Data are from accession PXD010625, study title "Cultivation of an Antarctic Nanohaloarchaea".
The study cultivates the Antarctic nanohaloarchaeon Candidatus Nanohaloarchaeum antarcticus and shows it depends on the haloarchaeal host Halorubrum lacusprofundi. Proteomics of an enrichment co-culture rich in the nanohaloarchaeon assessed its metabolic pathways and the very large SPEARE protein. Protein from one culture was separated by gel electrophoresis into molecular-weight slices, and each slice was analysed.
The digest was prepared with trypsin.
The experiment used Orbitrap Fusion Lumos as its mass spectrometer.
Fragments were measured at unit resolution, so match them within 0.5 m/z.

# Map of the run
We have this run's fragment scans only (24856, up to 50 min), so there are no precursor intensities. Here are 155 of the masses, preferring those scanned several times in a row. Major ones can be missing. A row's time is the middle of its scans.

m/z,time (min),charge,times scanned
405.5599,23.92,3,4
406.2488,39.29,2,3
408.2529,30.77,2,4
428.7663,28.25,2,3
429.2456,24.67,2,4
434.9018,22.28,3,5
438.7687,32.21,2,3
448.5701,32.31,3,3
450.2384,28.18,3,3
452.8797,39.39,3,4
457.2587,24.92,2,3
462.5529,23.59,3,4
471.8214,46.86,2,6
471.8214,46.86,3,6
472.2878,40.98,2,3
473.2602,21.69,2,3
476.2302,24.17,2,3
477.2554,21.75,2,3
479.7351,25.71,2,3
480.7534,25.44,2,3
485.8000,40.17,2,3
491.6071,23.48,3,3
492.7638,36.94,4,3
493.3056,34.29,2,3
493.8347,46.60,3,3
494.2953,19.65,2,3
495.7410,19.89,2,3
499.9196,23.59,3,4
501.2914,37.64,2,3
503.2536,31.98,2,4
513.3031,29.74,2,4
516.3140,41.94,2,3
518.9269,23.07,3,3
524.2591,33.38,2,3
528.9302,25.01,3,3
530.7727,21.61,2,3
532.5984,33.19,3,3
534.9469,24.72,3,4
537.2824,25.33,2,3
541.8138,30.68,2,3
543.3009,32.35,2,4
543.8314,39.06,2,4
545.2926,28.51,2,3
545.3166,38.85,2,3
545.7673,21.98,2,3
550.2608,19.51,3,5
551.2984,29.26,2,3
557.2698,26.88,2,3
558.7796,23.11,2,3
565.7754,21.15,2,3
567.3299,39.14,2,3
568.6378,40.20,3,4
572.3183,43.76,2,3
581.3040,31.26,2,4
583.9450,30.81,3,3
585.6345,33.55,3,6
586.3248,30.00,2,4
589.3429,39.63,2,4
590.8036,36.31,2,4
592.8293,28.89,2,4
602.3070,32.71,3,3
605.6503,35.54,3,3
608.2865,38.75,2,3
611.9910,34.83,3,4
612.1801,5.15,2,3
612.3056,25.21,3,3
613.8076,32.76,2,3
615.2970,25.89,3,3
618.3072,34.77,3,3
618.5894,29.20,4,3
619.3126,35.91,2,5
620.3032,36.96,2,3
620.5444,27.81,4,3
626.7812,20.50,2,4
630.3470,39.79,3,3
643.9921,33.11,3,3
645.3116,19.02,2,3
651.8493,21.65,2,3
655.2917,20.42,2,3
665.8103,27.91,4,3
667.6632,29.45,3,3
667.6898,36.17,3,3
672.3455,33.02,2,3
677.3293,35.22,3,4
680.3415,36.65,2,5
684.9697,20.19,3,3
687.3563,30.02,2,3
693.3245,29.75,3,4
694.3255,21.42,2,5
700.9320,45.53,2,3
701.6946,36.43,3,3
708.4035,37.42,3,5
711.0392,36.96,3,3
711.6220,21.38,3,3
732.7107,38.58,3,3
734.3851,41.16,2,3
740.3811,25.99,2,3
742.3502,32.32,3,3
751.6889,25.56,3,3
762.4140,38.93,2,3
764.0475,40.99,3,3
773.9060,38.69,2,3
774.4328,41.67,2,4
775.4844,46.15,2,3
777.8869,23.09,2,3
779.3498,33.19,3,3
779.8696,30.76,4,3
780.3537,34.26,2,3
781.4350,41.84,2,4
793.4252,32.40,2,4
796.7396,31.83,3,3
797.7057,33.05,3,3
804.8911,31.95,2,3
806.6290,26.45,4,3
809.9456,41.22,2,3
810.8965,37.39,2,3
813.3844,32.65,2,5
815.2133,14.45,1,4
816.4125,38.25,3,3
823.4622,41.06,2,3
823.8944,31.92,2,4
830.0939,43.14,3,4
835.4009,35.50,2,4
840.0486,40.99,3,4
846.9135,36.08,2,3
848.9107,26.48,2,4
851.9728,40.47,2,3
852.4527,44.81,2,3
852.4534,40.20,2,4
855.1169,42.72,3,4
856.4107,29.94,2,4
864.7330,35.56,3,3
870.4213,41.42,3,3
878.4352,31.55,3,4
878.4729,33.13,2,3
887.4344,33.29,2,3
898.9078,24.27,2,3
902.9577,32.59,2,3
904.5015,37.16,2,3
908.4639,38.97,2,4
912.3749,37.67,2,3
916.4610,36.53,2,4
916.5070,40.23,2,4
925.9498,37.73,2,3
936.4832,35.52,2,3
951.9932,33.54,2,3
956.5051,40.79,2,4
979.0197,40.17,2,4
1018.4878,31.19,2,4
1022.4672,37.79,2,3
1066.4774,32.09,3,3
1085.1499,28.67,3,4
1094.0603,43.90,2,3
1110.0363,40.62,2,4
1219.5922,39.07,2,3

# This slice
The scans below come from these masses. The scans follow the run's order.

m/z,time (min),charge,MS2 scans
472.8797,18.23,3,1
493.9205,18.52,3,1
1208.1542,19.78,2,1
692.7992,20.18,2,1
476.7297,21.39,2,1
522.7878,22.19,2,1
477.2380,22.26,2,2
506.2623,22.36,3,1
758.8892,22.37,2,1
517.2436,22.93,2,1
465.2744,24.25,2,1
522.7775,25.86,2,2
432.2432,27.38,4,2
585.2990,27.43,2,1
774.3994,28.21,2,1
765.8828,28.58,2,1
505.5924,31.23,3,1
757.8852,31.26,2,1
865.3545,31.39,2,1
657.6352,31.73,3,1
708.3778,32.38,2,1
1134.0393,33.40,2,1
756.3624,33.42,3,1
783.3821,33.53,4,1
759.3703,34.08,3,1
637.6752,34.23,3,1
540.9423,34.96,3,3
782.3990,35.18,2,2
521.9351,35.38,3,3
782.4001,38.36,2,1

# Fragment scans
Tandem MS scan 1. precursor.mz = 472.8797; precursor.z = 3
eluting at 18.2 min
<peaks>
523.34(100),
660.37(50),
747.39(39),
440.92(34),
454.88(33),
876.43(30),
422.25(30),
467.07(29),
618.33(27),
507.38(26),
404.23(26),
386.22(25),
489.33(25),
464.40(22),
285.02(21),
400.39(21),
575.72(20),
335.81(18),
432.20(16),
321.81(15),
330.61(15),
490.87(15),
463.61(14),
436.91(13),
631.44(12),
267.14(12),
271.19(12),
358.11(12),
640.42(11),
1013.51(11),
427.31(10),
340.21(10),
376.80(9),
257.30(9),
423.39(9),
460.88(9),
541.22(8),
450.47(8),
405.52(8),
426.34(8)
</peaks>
Matched peaks: 432.20: y4+; 489.33: y5+ +G; 618.33: y6+ +E; 747.39: y7+ +E; 876.43: y8+ +E; 1013.51: y9+ +H; 507.38: y9++; 575.72: y10++ +H; 640.42: y11++ +E; 427.31: y11+++; 267.14: b2+ +HE; 404.23: b3+ +H; 541.22: b4+ +H; 335.81: b5++ +E; 400.39: b6++ +E; 631.44: y11-H2O++; 386.22: b3-H2O+; 271.19: y2-NH3+ or b4++; 467.07: parent-H2O+++
Candidate peptides:
1) HEHHEEEGSGLR (firm, 99%)

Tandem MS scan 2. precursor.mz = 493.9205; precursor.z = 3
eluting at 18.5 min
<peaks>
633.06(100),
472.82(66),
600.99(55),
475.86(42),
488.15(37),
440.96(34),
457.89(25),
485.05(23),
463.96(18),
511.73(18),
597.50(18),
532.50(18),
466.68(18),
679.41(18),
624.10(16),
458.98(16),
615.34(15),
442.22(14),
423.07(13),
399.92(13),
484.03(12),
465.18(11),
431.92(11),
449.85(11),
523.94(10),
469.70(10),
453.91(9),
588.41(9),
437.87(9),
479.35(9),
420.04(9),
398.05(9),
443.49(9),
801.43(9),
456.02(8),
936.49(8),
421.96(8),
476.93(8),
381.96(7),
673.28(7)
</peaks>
Matched peaks: 679.41: y7+; 936.49: y9+ +EK; 597.50: y11++ +EQ; 633.06: y12++ +A; 673.28: b6+; 801.43: b7+ +K; 488.15: parent-H2O+++
Candidate peptides:
1) SKAEQEKM(+15.99)GTGLGK (good, 85%)

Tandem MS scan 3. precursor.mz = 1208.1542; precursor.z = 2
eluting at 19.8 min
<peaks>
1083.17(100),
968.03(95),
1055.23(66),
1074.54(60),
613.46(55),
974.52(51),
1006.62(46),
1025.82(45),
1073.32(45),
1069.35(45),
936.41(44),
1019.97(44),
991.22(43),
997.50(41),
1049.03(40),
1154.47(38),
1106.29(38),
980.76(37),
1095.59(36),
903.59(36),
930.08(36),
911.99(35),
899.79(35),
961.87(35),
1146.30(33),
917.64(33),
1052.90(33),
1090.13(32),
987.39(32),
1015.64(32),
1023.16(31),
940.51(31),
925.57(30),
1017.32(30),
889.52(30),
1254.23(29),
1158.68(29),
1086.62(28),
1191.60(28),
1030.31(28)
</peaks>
Matched peaks: nothing assigned
Candidate peptides: none found

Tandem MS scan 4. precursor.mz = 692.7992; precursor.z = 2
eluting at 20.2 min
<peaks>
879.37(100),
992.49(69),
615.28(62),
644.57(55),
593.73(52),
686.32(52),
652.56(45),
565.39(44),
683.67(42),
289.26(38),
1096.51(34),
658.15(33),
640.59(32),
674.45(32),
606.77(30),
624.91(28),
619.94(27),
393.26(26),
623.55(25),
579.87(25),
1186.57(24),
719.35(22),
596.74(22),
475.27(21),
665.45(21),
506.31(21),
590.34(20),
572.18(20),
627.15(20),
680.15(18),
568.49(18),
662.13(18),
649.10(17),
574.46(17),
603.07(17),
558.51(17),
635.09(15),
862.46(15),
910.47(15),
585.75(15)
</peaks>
Matched peaks: 289.26: y2+ +NR; 475.27: y4+ +AD; 590.34: y5+ +D; 719.35: y6+ +E; 879.37: y7+ +C(+57.02); 992.49: y8+ +I; 565.39: y9++ +H; 1186.57: y10+ +G; 593.73: y10++; 644.57: y11++ +T; 393.26: b4+; 506.31: b5+ +I; 910.47: b8+ +C(+57.02)ED; 1096.51: b10+ +AD; 862.46: y7-NH3+; 683.67: parent-H2O++
Candidate peptides:
1) PTGHIC(+57.02)EDADNR (firm, 99%)

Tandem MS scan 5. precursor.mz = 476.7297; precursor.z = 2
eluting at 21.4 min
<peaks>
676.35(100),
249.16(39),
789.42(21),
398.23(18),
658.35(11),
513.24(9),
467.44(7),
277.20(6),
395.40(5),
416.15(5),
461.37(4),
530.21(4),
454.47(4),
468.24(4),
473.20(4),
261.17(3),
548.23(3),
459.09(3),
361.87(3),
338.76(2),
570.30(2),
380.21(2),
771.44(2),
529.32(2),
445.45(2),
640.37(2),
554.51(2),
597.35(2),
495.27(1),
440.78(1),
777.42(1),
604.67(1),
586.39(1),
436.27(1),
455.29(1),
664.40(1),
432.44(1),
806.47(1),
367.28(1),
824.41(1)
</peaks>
Matched peaks: 261.17: y3+ +GGK; 398.23: y4+ +H; 513.24: y5+ +D; 676.35: y6+ +Y; 338.76: y6++; 789.42: y7+ +I; 395.40: y7++; 277.20: b2+ +YI; 658.35: y6-H2O+; 249.16: a2+
Candidate peptides:
1) YIYDHGGK (firm, 99%)

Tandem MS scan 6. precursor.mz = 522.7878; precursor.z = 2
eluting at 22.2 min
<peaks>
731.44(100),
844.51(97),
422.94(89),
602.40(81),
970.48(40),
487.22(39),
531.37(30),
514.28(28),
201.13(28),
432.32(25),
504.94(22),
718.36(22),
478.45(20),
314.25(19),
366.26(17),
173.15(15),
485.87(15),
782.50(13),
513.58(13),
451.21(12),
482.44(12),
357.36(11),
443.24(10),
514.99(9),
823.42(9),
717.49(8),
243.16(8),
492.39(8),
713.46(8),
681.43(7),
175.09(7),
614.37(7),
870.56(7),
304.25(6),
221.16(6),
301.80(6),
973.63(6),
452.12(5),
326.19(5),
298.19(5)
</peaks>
Matched peaks: 175.09: y1+ +R; 304.25: y2+ +E; 432.32: y3+ +K; 531.37: y4+ +V; 602.40: y5+ +A; 301.80: y5++; 731.44: y6+ +E; 366.26: y6++; 844.51: y7+ +L; 422.94: y7++; 973.63: y8+ +E; 487.22: y8++; 201.13: b2+ +AE; 314.25: b3+ +L; 443.24: b4+ +E; 870.56: b8+; 357.36: y6-H2O++; 478.45: y8-H2O++; 173.15: a2+
Candidate peptides:
1) AELEAVKER (firm, 99%)

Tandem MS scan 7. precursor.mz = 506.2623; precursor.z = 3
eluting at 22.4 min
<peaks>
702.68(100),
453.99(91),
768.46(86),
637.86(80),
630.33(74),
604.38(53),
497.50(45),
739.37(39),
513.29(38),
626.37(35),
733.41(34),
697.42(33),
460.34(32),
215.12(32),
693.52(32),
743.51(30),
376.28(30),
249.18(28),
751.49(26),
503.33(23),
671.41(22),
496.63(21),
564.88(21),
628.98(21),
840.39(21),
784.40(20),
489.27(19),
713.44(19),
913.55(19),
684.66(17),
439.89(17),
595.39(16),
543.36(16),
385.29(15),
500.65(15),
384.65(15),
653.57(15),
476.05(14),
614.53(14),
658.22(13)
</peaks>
Matched peaks: 503.33: y4+; 604.38: y5+ +T; 733.41: y6+ +E; 637.86: y11++; 702.68: y12++ +E; 713.44: b6+; 784.40: b7+ +A; 913.55: b8+ +E; 628.98: y11-H2O++; 215.12: a2+; 500.65: parent-H2O+++
Candidate peptides:
1) IEARNEAETSIQR (good, 95%)

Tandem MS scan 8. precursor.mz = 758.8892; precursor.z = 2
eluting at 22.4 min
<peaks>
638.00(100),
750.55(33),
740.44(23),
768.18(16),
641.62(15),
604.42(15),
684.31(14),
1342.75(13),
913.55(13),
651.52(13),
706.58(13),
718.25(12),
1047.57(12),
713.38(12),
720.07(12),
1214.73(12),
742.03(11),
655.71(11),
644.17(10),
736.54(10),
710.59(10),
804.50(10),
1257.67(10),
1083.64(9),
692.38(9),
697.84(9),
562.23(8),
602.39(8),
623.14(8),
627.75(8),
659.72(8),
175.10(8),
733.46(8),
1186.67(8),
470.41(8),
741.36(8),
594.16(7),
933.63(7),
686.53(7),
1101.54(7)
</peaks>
The same neutral mass as scan 7, in a different charge state and at about the same time. Shared peaks include scan 7's b6+, b8+, y5+, y6+ and y11++.
Matched peaks: 175.10: y1+ +R; 604.42: y5+; 733.46: y6+ +E; 804.50: y7+ +A; 933.63: y8+ +E; 1047.57: y9+ +N; 602.39: y10++ +R; 638.00: y11++ +A; 470.41: b4+; 713.38: b6+ +NE; 913.55: b8+ +AE; 1101.54: b10+ +TS; 1214.73: b11+ +I; 1342.75: b12+ +Q; 1257.67: y11-NH3+; 1083.64: b10-H2O+
Candidate peptides:
1) IEARNEAETSIQR (firm, 99%)

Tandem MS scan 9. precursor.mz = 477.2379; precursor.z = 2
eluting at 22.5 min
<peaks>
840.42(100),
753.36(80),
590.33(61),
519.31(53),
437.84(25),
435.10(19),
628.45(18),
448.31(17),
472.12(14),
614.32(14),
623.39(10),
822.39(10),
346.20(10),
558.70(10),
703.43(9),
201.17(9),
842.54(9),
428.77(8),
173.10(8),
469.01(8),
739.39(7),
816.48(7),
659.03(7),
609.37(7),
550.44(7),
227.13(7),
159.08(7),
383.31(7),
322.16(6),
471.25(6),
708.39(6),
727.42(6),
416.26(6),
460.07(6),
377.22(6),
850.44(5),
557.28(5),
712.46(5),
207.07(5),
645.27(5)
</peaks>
Matched peaks: 448.31: y4+; 519.31: y5+ +A; 590.33: y6+ +A; 753.36: y7+ +Y; 377.22: y7++; 840.42: y8+ +S; 201.17: b2+ +IS; 822.39: y8-H2O+; 346.20: b3-H2O+; 173.10: a2+
Candidate peptides:
1) ISYAASEGR (firm, 99%)

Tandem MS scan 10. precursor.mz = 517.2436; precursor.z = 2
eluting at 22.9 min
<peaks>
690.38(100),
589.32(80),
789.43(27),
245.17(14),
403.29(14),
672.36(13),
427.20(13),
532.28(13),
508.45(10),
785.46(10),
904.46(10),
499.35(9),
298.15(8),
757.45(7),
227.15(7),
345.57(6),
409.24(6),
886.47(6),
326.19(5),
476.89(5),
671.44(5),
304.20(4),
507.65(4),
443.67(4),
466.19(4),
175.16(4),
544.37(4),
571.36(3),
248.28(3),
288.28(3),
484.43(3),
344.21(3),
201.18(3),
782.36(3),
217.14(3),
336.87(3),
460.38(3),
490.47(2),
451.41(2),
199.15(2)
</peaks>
Matched peaks: 175.16: y1+ +R; 304.20: y2+ +E; 403.29: y3+ +V; 532.28: y4+ +E; 589.32: y5+ +G; 690.38: y6+ +T; 789.43: y7+ +V; 904.46: y8+ +D; 245.17: b2+ +ED; 344.21: b3+ +V; 571.36: y5-H2O+; 672.36: y6-H2O+; 886.47: y8-H2O+; 227.15: b2-H2O+; 326.19: b3-H2O+; 427.20: b4-H2O+; 217.14: a2+; 508.45: parent-H2O++
Candidate peptides:
1) EDVTGEVER (firm, 99%)

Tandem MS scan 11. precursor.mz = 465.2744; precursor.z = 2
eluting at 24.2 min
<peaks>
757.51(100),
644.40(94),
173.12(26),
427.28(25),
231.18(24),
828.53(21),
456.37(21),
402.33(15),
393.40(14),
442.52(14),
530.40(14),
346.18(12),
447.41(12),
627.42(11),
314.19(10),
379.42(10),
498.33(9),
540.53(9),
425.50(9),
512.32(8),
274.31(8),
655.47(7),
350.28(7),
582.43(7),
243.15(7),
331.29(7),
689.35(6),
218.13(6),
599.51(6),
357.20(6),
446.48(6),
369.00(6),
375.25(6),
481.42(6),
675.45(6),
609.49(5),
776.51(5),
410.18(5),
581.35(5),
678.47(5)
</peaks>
Matched peaks: 218.13: y2+ +AK; 331.29: y3+ +I; 402.33: y4+ +A; 530.40: y5+ +Q; 644.40: y6+ +N; 757.51: y7+ +I; 379.42: y7++; 828.53: y8+ +A; 173.12: b2+ +TA; 512.32: y5-H2O+; 627.42: y6-NH3+; 581.35: b6-H2O+; 582.43: b6-NH3+; 456.37: parent-H2O++
Candidate peptides:
1) TAINQAIAK (firm, 99%)

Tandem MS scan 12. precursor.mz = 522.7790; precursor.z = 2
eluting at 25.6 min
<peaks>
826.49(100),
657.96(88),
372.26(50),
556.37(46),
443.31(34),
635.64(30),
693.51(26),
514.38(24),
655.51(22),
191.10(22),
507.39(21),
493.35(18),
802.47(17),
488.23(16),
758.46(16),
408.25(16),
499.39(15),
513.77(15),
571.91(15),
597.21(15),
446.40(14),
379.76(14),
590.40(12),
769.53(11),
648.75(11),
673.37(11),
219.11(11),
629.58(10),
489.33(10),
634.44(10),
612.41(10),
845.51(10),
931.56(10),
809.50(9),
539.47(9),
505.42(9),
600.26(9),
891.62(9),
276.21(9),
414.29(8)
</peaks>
Matched peaks: 372.26: y3+ +PQK; 443.31: y4+ +A; 556.37: y5+ +I; 655.51: y6+ +V; 769.53: y7+ +N; 826.49: y8+ +G; 219.11: b2+ +SM; 276.21: b3+ +G; 673.37: b7+; 809.50: y8-NH3+; 191.10: a2+; 513.77: parent-H2O++
Candidate peptides:
1) SMGNVIAPQK (firm, 99%)

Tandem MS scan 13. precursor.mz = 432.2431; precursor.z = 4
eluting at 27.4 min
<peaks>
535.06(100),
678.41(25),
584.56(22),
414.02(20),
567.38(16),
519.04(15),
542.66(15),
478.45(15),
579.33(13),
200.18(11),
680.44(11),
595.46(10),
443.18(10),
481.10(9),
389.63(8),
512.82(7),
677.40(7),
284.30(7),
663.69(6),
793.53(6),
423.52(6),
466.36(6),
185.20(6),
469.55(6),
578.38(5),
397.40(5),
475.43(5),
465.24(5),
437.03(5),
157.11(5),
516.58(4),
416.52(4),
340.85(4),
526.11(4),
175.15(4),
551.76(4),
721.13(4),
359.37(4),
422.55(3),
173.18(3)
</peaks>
Matched peaks: 175.15: y1+ +R; 359.37: y3+ +AL; 567.38: y5+ +HA; 284.30: y5++; 680.44: y6+ +L; 340.85: y6++; 793.53: y7+ +L; 516.58: y9++ +TH; 551.76: y10++ +A; 595.46: y11++ +S; 443.18: y12+++ +H; 721.13: y13++ +N; 481.10: y13+++; 173.18: b2+ +TA; 157.11: y1-H2O+; 677.40: b7-H2O+; 678.41: b7-NH3+
Candidate peptides:
1) TALNHSATHLLHAALR (firm, 99%)

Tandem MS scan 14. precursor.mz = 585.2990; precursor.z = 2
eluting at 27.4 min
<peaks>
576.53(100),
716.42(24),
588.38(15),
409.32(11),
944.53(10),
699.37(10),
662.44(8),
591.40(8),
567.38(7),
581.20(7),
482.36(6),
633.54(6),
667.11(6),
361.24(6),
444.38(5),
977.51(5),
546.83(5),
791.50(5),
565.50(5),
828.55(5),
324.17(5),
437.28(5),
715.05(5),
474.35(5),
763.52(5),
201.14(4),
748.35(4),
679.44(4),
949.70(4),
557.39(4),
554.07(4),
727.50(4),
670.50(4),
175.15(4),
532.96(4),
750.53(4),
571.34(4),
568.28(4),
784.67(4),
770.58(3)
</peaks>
Matched peaks: 175.15: y1+ +R; 361.24: y3+ +AD; 474.35: y4+ +L; 588.38: y5+ +N; 716.42: y6+ +Q; 944.53: y8+ +DI; 571.34: y5-NH3+; 699.37: y6-NH3+; 324.17: b3-NH3+; 437.28: b4-NH3+; 679.44: b6-NH3+; 791.50: b7-H2O+; 977.51: b9-H2O+; 576.53: parent-H2O++
Candidate peptides:
1) QPDIQNLADR (firm, 99%)

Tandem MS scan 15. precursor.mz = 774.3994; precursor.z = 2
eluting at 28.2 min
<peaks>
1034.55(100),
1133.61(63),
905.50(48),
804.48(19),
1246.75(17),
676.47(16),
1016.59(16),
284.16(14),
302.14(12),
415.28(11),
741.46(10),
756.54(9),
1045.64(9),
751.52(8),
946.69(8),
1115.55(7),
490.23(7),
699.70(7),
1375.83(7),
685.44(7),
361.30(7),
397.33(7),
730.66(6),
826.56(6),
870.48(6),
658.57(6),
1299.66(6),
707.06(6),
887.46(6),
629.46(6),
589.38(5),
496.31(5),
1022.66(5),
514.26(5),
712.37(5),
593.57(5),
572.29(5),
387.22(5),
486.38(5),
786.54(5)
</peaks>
Matched peaks: 361.30: y3+ +SVR; 490.23: y4+ +E; 589.38: y5+ +V; 676.47: y6+ +S; 804.48: y7+ +Q; 905.50: y8+ +T; 1034.55: y9+ +E; 1133.61: y10+ +V; 1246.75: y11+ +L; 1375.83: y12+ +E; 302.14: b3+ +ATE; 415.28: b4+ +L; 514.26: b5+ +V; 572.29: y5-NH3+; 786.54: y7-H2O+; 887.46: y8-H2O+; 1016.59: y9-H2O+; 1115.55: y10-H2O+; 284.16: b3-H2O+; 397.33: b4-H2O+; 496.31: b5-H2O+; 387.22: a4+; 486.38: a5+
Candidate peptides:
1) ATELVETQSVESVR (firm, 99%)

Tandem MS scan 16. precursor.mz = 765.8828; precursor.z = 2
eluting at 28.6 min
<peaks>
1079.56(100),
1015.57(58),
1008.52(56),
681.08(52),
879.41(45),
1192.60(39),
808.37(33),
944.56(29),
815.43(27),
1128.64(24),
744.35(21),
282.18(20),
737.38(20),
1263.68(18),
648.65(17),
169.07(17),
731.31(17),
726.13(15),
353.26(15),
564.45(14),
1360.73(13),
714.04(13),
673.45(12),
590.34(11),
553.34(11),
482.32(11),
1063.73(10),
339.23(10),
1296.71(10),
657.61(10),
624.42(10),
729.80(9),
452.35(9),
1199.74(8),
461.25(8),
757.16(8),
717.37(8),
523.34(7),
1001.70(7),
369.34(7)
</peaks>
Matched peaks: 461.25: y5+; 590.34: y6+ +E; 737.38: y7+ +M(+15.99); 808.37: y8+ +A; 879.41: y9+ +A; 1008.52: y10+ +E; 1079.56: y11+ +A; 1192.60: y12+ +I; 1263.68: y13+ +A; 1360.73: y14+ +P; 681.08: y14++; 339.23: b4+; 452.35: b5+ +I; 523.34: b6+ +A; 624.42: a7+; 757.16: parent-H2O++
Candidate peptides:
1) VAPAIAEAAM(+15.99)ESGAAR (firm, 99%)

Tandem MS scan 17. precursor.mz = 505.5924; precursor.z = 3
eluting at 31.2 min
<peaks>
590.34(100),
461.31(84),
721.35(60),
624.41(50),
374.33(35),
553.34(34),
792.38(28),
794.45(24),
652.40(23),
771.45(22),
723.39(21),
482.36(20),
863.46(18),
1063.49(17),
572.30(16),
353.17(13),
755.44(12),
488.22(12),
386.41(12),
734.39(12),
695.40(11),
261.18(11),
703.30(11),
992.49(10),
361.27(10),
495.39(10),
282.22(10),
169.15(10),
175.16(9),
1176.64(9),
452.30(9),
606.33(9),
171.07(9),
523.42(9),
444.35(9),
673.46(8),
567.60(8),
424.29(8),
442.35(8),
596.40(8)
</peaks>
Compared with scan 16, this peptide measures about 16.00 Da lighter. Shared peaks include that scan's b5+, y5+ and y6+. Shifted by that mass: that scan's y7+ to 721.35, y8+ to 792.38, y9+ to 863.46, y10+ to 992.49, y11+ to 1063.49.
Matched peaks: 175.16: y1+ +R; 374.33: y4+ +GAA; 461.31: y5+ +S; 590.34: y6+ +E; 721.35: y7+ +M; 361.27: y7++; 792.38: y8+ +A; 863.46: y9+ +A; 992.49: y10+ +E; 1063.49: y11+ +A; 1176.64: y12+ +I; 624.41: y13++ +A; 171.07: b2+ +VA; 452.30: b5+ +PAI; 652.40: b7+ +AE; 723.39: b8+ +A; 794.45: b9+ +A; 572.30: y6-H2O+; 703.30: y7-H2O+; 424.29: a5+; 495.39: a6+; 523.42: b6+ or y11-H2O++
Candidate peptides:
1) VAPAIAEAAMESGAAR (firm, 99%)

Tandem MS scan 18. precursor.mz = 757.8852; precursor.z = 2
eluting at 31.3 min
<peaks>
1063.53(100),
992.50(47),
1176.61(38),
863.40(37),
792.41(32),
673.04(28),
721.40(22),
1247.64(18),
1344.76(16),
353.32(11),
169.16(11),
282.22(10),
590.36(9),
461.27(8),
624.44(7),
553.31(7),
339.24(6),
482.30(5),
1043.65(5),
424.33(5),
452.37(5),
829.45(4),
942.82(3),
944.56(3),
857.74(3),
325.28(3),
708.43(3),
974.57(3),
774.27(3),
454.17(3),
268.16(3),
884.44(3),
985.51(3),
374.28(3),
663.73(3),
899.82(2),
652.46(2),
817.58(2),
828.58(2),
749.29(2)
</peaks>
The same neutral mass as scan 17, at another charge and at about the same time. Shared peaks include scan 17's y5+, y6+, y7+, y8+, y9+, y10+, y11+ and y12+.
Matched peaks: 374.28: y4+; 461.27: y5+ +S; 590.36: y6+ +E; 721.40: y7+ +M; 792.41: y8+ +A; 863.40: y9+ +A; 992.50: y10+ +E; 1063.53: y11+ +A; 1176.61: y12+ +I; 1247.64: y13+ +A; 1344.76: y14+ +P; 673.04: y14++; 708.43: y15++ +A; 268.16: b3+ +VAP; 339.24: b4+ +A; 452.37: b5+ +I; 652.46: b7+ +AE; 774.27: y8-H2O+; 974.57: y10-H2O+; 424.33: a5+
Candidate peptides:
1) VAPAIAEAAMESGAAR (firm, 99%)

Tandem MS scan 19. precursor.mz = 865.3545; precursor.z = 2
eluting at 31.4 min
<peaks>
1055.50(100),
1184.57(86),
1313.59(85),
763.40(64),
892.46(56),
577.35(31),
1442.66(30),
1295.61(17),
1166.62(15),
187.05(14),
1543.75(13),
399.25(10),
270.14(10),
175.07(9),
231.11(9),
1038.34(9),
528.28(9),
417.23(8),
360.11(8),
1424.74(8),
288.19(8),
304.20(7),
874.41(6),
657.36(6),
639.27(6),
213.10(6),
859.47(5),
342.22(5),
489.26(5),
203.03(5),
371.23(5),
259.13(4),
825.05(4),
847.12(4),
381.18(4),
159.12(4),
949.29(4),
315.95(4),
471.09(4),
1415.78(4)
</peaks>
Matched peaks: 175.07: y1+ +R; 304.20: y2+ +E; 577.35: y4+ +C(+57.02)I; 763.40: y5+ +W; 892.46: y6+ +E; 1055.50: y7+ +Y; 1184.57: y8+ +E; 1313.59: y9+ +E; 1442.66: y10+ +E; 1543.75: y11+ +T; 187.05: b2+ +GE; 288.19: b3+ +T; 874.41: y6-H2O+; 1166.62: y8-H2O+; 1424.74: y10-H2O+; 270.14: b3-H2O+; 528.28: b5-H2O+; 949.29: b8-H2O+; 399.25: b4-H2O+ or y3-H2O+; 417.23: b4+ or y3+; 1295.61: y9-H2O+ or b10-H2O+
Candidate peptides:
1) GETEEEYEWC(+57.02)IER (firm, 99%)

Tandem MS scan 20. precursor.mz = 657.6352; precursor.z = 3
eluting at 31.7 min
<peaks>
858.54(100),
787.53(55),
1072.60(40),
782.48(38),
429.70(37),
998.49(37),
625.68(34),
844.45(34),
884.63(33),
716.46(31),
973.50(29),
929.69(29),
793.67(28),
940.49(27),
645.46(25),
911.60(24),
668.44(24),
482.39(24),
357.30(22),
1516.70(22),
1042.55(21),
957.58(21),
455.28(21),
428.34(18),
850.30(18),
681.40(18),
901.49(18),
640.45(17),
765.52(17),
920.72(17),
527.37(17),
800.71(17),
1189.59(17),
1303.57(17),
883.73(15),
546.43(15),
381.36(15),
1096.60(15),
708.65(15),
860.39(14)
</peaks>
Matched peaks: 381.36: y3+ +AYK; 482.39: y4+ +T; 668.44: y5+ +W; 782.48: y6+ +N; 911.60: y7+ +E; 998.49: y8+ +S; 1516.70: y12+; 929.69: y15++ +GFH; 455.28: b4+; 681.40: b6+ +PE; 844.45: b7+ +Y; 973.50: b8+ +E; 1189.59: b10+ +SE; 1303.57: b11+ +N; 1042.55: b9-H2O+
Candidate peptides:
1) IGFHPEYESENWTAYK (firm, 99%)

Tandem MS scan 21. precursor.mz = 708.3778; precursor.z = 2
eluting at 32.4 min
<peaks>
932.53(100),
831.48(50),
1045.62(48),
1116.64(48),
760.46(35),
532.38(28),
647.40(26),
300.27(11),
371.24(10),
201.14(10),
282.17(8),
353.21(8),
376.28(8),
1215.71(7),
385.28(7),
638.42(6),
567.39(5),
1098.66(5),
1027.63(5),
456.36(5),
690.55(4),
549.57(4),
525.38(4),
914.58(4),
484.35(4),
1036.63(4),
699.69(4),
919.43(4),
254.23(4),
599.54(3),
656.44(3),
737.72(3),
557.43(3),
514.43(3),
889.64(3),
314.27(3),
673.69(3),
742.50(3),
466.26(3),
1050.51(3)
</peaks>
Matched peaks: 376.28: y4+; 532.38: y6+ +GV; 647.40: y7+ +D; 760.46: y8+ +I; 831.48: y9+ +A; 932.53: y10+ +T; 1045.62: y11+ +L; 1116.64: y12+ +A; 1215.71: y13+ +V; 201.14: b2+ +EA; 300.27: b3+ +V; 371.24: b4+ +A; 484.35: b5+ +L; 656.44: b7+ +TA; 742.50: y8-H2O+; 914.58: y10-H2O+; 1027.63: y11-H2O+; 1098.66: y12-H2O+; 282.17: b3-H2O+; 353.21: b4-H2O+; 466.26: b5-H2O+; 567.39: b6-H2O+; 638.42: b7-H2O+; 456.36: a5+; 557.43: a6+
Candidate peptides:
1) EAVALTAIDGVGSGR (firm, 99%)

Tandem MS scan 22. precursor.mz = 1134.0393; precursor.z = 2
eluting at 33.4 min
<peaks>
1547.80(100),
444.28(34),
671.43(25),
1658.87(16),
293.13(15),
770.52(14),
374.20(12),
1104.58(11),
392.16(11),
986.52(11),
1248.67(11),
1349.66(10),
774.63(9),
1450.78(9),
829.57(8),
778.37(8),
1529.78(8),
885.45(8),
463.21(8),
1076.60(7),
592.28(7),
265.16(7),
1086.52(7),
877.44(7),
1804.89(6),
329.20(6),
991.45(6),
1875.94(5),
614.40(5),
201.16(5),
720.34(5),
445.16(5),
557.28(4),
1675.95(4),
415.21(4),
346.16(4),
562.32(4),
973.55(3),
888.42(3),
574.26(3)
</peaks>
Matched peaks: 444.28: y4+; 557.28: y5+ +L; 614.40: y6+ +G; 671.43: y7+ +G; 770.52: y8+ +V; 885.45: y9+ +D; 986.52: y10+ +T; 1248.67: y12+ +DF; 1349.66: y13+ +T; 1450.78: y14+ +T; 1547.80: y15+ +P; 774.63: y15++; 1675.95: y16+ +Q; 1804.89: y17+ +E; 1875.94: y18+ +A; 293.13: b2+ +EY; 392.16: b3+ +V; 463.21: b4+ +A; 592.28: b5+ +E; 720.34: b6+ +Q; 201.16: y2-NH3+; 329.20: y3-H2O+; 1529.78: y15-H2O+; 1658.87: y16-NH3+; 829.57: y16-H2O++; 374.20: b3-H2O+; 574.26: b5-H2O+; 265.16: a2+; 991.45: a9+
Candidate peptides:
1) EYVAEQPTTDFTDVGGLPEAK (firm, 99%)

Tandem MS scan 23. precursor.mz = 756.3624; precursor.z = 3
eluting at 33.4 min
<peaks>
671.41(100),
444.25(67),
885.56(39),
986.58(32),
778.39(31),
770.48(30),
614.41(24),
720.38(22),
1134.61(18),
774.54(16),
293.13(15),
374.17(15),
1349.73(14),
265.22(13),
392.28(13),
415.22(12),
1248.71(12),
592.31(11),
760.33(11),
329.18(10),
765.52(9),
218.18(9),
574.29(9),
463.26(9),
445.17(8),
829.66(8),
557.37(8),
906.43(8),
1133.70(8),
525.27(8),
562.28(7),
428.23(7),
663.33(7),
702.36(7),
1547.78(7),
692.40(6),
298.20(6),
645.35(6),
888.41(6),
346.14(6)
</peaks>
The same neutral mass as scan 22, in a different charge state and at about the same time. Shared peaks include scan 22's y7+, y8+, y9+, y10+, y12+, y13+, y15+ and y15++.
Matched peaks: 218.18: y2+ +AK; 444.25: y4+ +PE; 557.37: y5+ +L; 614.41: y6+ +G; 671.41: y7+ +G; 770.48: y8+ +V; 885.56: y9+ +D; 986.58: y10+ +T; 1133.70: y11+ +F; 1248.71: y12+ +D; 1349.73: y13+ +T; 1547.78: y15+ +PT; 774.54: y15++; 293.13: b2+ +EY; 392.28: b3+ +V; 463.26: b4+ +A; 592.31: b5+ +E; 720.38: b6+ +Q; 1134.61: b10+; 329.18: y3-H2O+; 765.52: y15-H2O++; 829.66: y16-H2O++; 374.17: b3-H2O+; 574.29: b5-H2O+; 702.36: b6-H2O+; 265.22: a2+; 445.17: y4+ iso1
Candidate peptides:
1) EYVAEQPTTDFTDVGGLPEAK (firm, 99%)

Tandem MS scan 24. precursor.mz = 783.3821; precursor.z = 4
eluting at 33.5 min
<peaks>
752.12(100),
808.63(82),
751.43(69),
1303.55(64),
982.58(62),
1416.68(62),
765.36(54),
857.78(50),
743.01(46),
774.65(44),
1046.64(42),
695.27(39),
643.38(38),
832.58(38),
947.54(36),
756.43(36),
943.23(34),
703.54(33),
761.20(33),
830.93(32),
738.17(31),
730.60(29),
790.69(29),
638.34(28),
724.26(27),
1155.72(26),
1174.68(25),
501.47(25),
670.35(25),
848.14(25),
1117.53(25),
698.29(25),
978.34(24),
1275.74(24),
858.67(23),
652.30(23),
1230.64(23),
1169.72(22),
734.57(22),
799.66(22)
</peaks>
Matched peaks: 703.54: y7+; 832.58: y8+ +E; 947.54: y9+ +D; 1046.64: y10+ +V; 1174.68: y11+ +K; 1275.74: y12+ +T; 638.34: y12++; 751.43: y14++ +PE; 501.47: y14+++; 808.63: y15++ +N; 943.23: y18++ +GLV; 982.58: y27+++; 1303.55: b12+; 652.30: b12++; 1416.68: b13+ +L; 799.66: y15-H2O++
Candidate peptides:
1) GEDAYTHLDEDGLVNPETKVDESSVLLGK (firm, 99%)

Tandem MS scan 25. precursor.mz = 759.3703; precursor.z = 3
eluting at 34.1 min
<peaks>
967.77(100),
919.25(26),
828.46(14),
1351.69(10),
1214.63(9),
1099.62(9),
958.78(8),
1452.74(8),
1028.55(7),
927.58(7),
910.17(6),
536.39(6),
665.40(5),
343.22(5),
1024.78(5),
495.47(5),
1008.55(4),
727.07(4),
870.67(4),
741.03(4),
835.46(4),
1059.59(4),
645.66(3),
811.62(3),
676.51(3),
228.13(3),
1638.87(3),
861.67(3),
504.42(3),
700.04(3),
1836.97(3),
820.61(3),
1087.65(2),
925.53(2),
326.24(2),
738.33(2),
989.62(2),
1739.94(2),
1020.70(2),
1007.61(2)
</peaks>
Matched peaks: 536.39: y4+; 665.40: y5+ +E; 828.46: y6+ +Y; 927.58: y7+ +V; 1028.55: y8+ +T; 1099.62: y9+ +A; 1214.63: y10+ +D; 1351.69: y11+ +H; 676.51: y11++; 1452.74: y12+ +T; 727.07: y12++; 1638.87: y13+ +W; 1739.94: y14+ +T; 870.67: y14++; 1836.97: y15+ +P; 919.25: y15++; 967.77: y16++ +P; 645.66: y16+++; 228.13: b2+ +LN; 343.22: b3+ +D; 925.53: b8+; 910.17: y15-H2O++; 326.24: b3-NH3+
Candidate peptides:
1) LNDPPTWTHDATVYEVYVR (firm, 99%)

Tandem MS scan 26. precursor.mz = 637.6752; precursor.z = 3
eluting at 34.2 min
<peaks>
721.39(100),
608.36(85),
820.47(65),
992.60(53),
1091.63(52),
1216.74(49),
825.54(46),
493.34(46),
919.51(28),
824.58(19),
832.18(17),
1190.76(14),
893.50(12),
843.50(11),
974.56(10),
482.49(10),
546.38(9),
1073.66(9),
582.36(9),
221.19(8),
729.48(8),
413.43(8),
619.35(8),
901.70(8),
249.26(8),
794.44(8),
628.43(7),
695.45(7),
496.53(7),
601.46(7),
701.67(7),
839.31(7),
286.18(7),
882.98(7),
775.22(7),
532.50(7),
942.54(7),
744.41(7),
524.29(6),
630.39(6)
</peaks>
Matched peaks: 493.34: y4+; 608.36: y5+ +D; 721.39: y6+ +L; 820.47: y7+ +V; 919.51: y8+ +V; 1216.74: y11+ +PTV; 775.22: y14++ +FGK; 832.18: y15++ +N; 249.26: b2+ +FT; 695.45: b6+; 893.50: b8+ +PT; 992.60: b9+ +V; 1091.63: b10+ +V; 546.38: b10++; 1190.76: b11+ +V; 974.56: b9-H2O+; 1073.66: b10-H2O+; 729.48: b14-H2O++; 221.19: a2+
Candidate peptides:
1) FTNFGKPTVVVLDGNFR (firm, 99%)

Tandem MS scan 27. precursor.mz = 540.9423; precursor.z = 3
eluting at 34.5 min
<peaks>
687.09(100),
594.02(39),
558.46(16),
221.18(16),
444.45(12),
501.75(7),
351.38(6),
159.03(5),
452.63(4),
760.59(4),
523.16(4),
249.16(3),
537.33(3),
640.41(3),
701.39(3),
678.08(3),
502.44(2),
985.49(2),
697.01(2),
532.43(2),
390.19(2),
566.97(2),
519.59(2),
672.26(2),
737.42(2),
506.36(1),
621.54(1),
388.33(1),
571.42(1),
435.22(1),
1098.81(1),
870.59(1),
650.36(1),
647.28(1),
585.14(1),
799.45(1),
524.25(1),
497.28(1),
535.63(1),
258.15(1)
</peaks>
Matched peaks: 701.39: y5+; 351.38: y5++; 444.45: y7++ +AD; 501.75: y8++ +D; 558.46: y9++ +L; 594.02: y10++ +A; 687.09: y11++ +W; 760.59: y12++ +F; 249.16: b2+ +TF; 985.49: y8-NH3+; 678.08: y11-H2O++; 221.18: a2+; 159.03: imm(W)
Candidate peptides:
1) TFWALDADLAE(+57.02)RR (fair, 65%)

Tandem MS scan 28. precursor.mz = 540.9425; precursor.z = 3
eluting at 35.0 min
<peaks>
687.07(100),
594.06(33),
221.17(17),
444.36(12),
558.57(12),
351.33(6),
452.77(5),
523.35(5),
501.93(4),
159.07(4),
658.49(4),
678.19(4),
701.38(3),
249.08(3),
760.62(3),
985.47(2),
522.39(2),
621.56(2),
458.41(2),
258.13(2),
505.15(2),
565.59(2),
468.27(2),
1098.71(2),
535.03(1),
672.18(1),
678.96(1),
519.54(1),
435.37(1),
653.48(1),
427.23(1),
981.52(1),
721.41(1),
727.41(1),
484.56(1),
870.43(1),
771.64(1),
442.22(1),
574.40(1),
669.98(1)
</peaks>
Matched peaks: 701.38: y5+; 351.33: y5++; 444.36: y7++ +AD; 501.93: y8++ +D; 558.57: y9++ +L; 594.06: y10++ +A; 687.07: y11++ +W; 760.62: y12++ +F; 249.08: b2+ +TF; 985.47: y8-NH3+; 221.17: a2+; 159.07: imm(W)
Candidate peptides:
1) TFWALDADLAE(+57.02)RR (fair, 65%)

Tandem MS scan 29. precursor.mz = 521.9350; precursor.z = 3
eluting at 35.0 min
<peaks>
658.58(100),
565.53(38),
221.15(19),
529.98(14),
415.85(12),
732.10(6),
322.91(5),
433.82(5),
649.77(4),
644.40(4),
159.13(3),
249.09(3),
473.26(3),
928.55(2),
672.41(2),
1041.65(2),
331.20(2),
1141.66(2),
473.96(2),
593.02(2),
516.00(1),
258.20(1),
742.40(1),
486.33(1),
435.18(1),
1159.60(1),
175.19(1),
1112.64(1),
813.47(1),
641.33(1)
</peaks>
Matched peaks: 644.40: y5+; 322.91: y5++; 415.85: y7++ +AD; 473.26: y8++ +D; 529.98: y9++ +L; 565.53: y10++ +A; 658.58: y11++ +W; 732.10: y12++ +F; 249.09: b2+ +TF; 928.55: y8-NH3+; 221.15: a2+; 159.13: imm(W)
Candidate peptides:
1) TFWALDADLAERR (firm, 99%)

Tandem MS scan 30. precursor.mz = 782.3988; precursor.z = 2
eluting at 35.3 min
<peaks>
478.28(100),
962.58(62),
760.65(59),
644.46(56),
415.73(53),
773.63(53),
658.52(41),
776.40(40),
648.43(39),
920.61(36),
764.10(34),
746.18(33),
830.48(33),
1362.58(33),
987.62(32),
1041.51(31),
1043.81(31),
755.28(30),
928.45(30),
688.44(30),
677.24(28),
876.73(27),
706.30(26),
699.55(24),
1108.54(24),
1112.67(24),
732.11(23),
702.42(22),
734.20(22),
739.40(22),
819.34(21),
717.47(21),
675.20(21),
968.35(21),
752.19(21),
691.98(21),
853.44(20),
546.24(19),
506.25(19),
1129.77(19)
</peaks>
Same neutral mass as scan 29, in a different charge state and at about the same time. Recurring here: that scan's y5+, y7++, y11++ and y12++.
Matched peaks: 644.46: y5+; 830.48: y7+ +AD; 415.73: y7++; 1129.77: y10+ +ALD; 658.52: y11++ +W; 732.11: y12++ +F; 506.25: b4+; 734.20: b6+ +LD; 920.61: b8+ +AD; 1112.67: y10-NH3+; 478.28: a4+; 773.63: parent-H2O++
Candidate peptides:
1) TFWALDADLAERR (firm, 99%)

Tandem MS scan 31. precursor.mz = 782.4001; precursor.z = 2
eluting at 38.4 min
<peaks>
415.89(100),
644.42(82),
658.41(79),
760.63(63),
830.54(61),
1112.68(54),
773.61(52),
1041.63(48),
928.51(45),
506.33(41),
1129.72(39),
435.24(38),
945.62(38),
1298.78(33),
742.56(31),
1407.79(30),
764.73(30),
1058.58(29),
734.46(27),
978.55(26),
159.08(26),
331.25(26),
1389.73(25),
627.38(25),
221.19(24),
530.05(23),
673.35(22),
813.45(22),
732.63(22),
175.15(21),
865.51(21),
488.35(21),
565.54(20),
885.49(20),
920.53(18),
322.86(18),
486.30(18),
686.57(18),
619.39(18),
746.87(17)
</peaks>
Same neutral mass as scan 29, at another charge, but 3 min later. Shared peaks include scan 29's y5+, y7++, y9++, y10++ and y11++.
Matched peaks: 175.15: y1+ +R; 331.25: y2+ +R; 644.42: y5+ +LAE; 830.54: y7+ +AD; 415.89: y7++; 945.62: y8+ +D; 1058.58: y9+ +L; 530.05: y9++; 1129.72: y10+ +A; 565.54: y10++; 658.41: y11++ +W; 435.24: b3+ +TFW; 506.33: b4+ +A; 619.39: b5+ +L; 734.46: b6+ +D; 920.53: b8+ +AD; 1389.73: b12+; 627.38: y5-NH3+; 813.45: y7-NH3+; 928.51: y8-NH3+; 1041.63: y9-NH3+; 1112.68: y10-NH3+; 488.35: b4-H2O+; 686.57: b12-H2O++; 221.19: a2+; 773.61: parent-H2O++; 159.08: imm(W)
Candidate peptides:
1) TFWALDADLAERR (firm, 99%)

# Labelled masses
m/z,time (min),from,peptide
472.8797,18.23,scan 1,HEHHEEEGSGLR
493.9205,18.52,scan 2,SKAEQEKM(+15.99)GTGLGK
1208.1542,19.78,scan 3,unknown
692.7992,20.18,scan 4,PTGHIC(+57.02)EDADNR
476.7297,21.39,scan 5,YIYDHGGK
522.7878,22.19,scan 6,AELEAVKER
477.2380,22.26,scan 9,ISYAASEGR
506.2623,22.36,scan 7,IEARNEAETSIQR
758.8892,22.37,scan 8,IEARNEAETSIQR
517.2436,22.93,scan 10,EDVTGEVER
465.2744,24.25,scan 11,TAINQAIAK
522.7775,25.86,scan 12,SMGNVIAPQK
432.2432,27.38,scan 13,TALNHSATHLLHAALR
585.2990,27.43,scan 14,QPDIQNLADR
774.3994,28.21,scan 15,ATELVETQSVESVR
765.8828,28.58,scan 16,VAPAIAEAAM(+15.99)ESGAAR
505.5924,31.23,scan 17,VAPAIAEAAMESGAAR
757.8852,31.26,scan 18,VAPAIAEAAMESGAAR
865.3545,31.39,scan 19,GETEEEYEWC(+57.02)IER
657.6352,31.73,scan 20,IGFHPEYESENWTAYK
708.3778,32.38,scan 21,EAVALTAIDGVGSGR
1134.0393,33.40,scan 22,EYVAEQPTTDFTDVGGLPEAK
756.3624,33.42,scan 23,EYVAEQPTTDFTDVGGLPEAK
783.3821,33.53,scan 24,GEDAYTHLDEDGLVNPETKVDESSVLLGK
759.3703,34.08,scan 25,LNDPPTWTHDATVYEVYVR
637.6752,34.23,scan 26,FTNFGKPTVVVLDGNFR
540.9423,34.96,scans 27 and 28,TFWALDADLAE(+57.02)RR (uncertain)
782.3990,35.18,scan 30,TFWALDADLAERR
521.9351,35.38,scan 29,TFWALDADLAERR
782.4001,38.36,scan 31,TFWALDADLAERR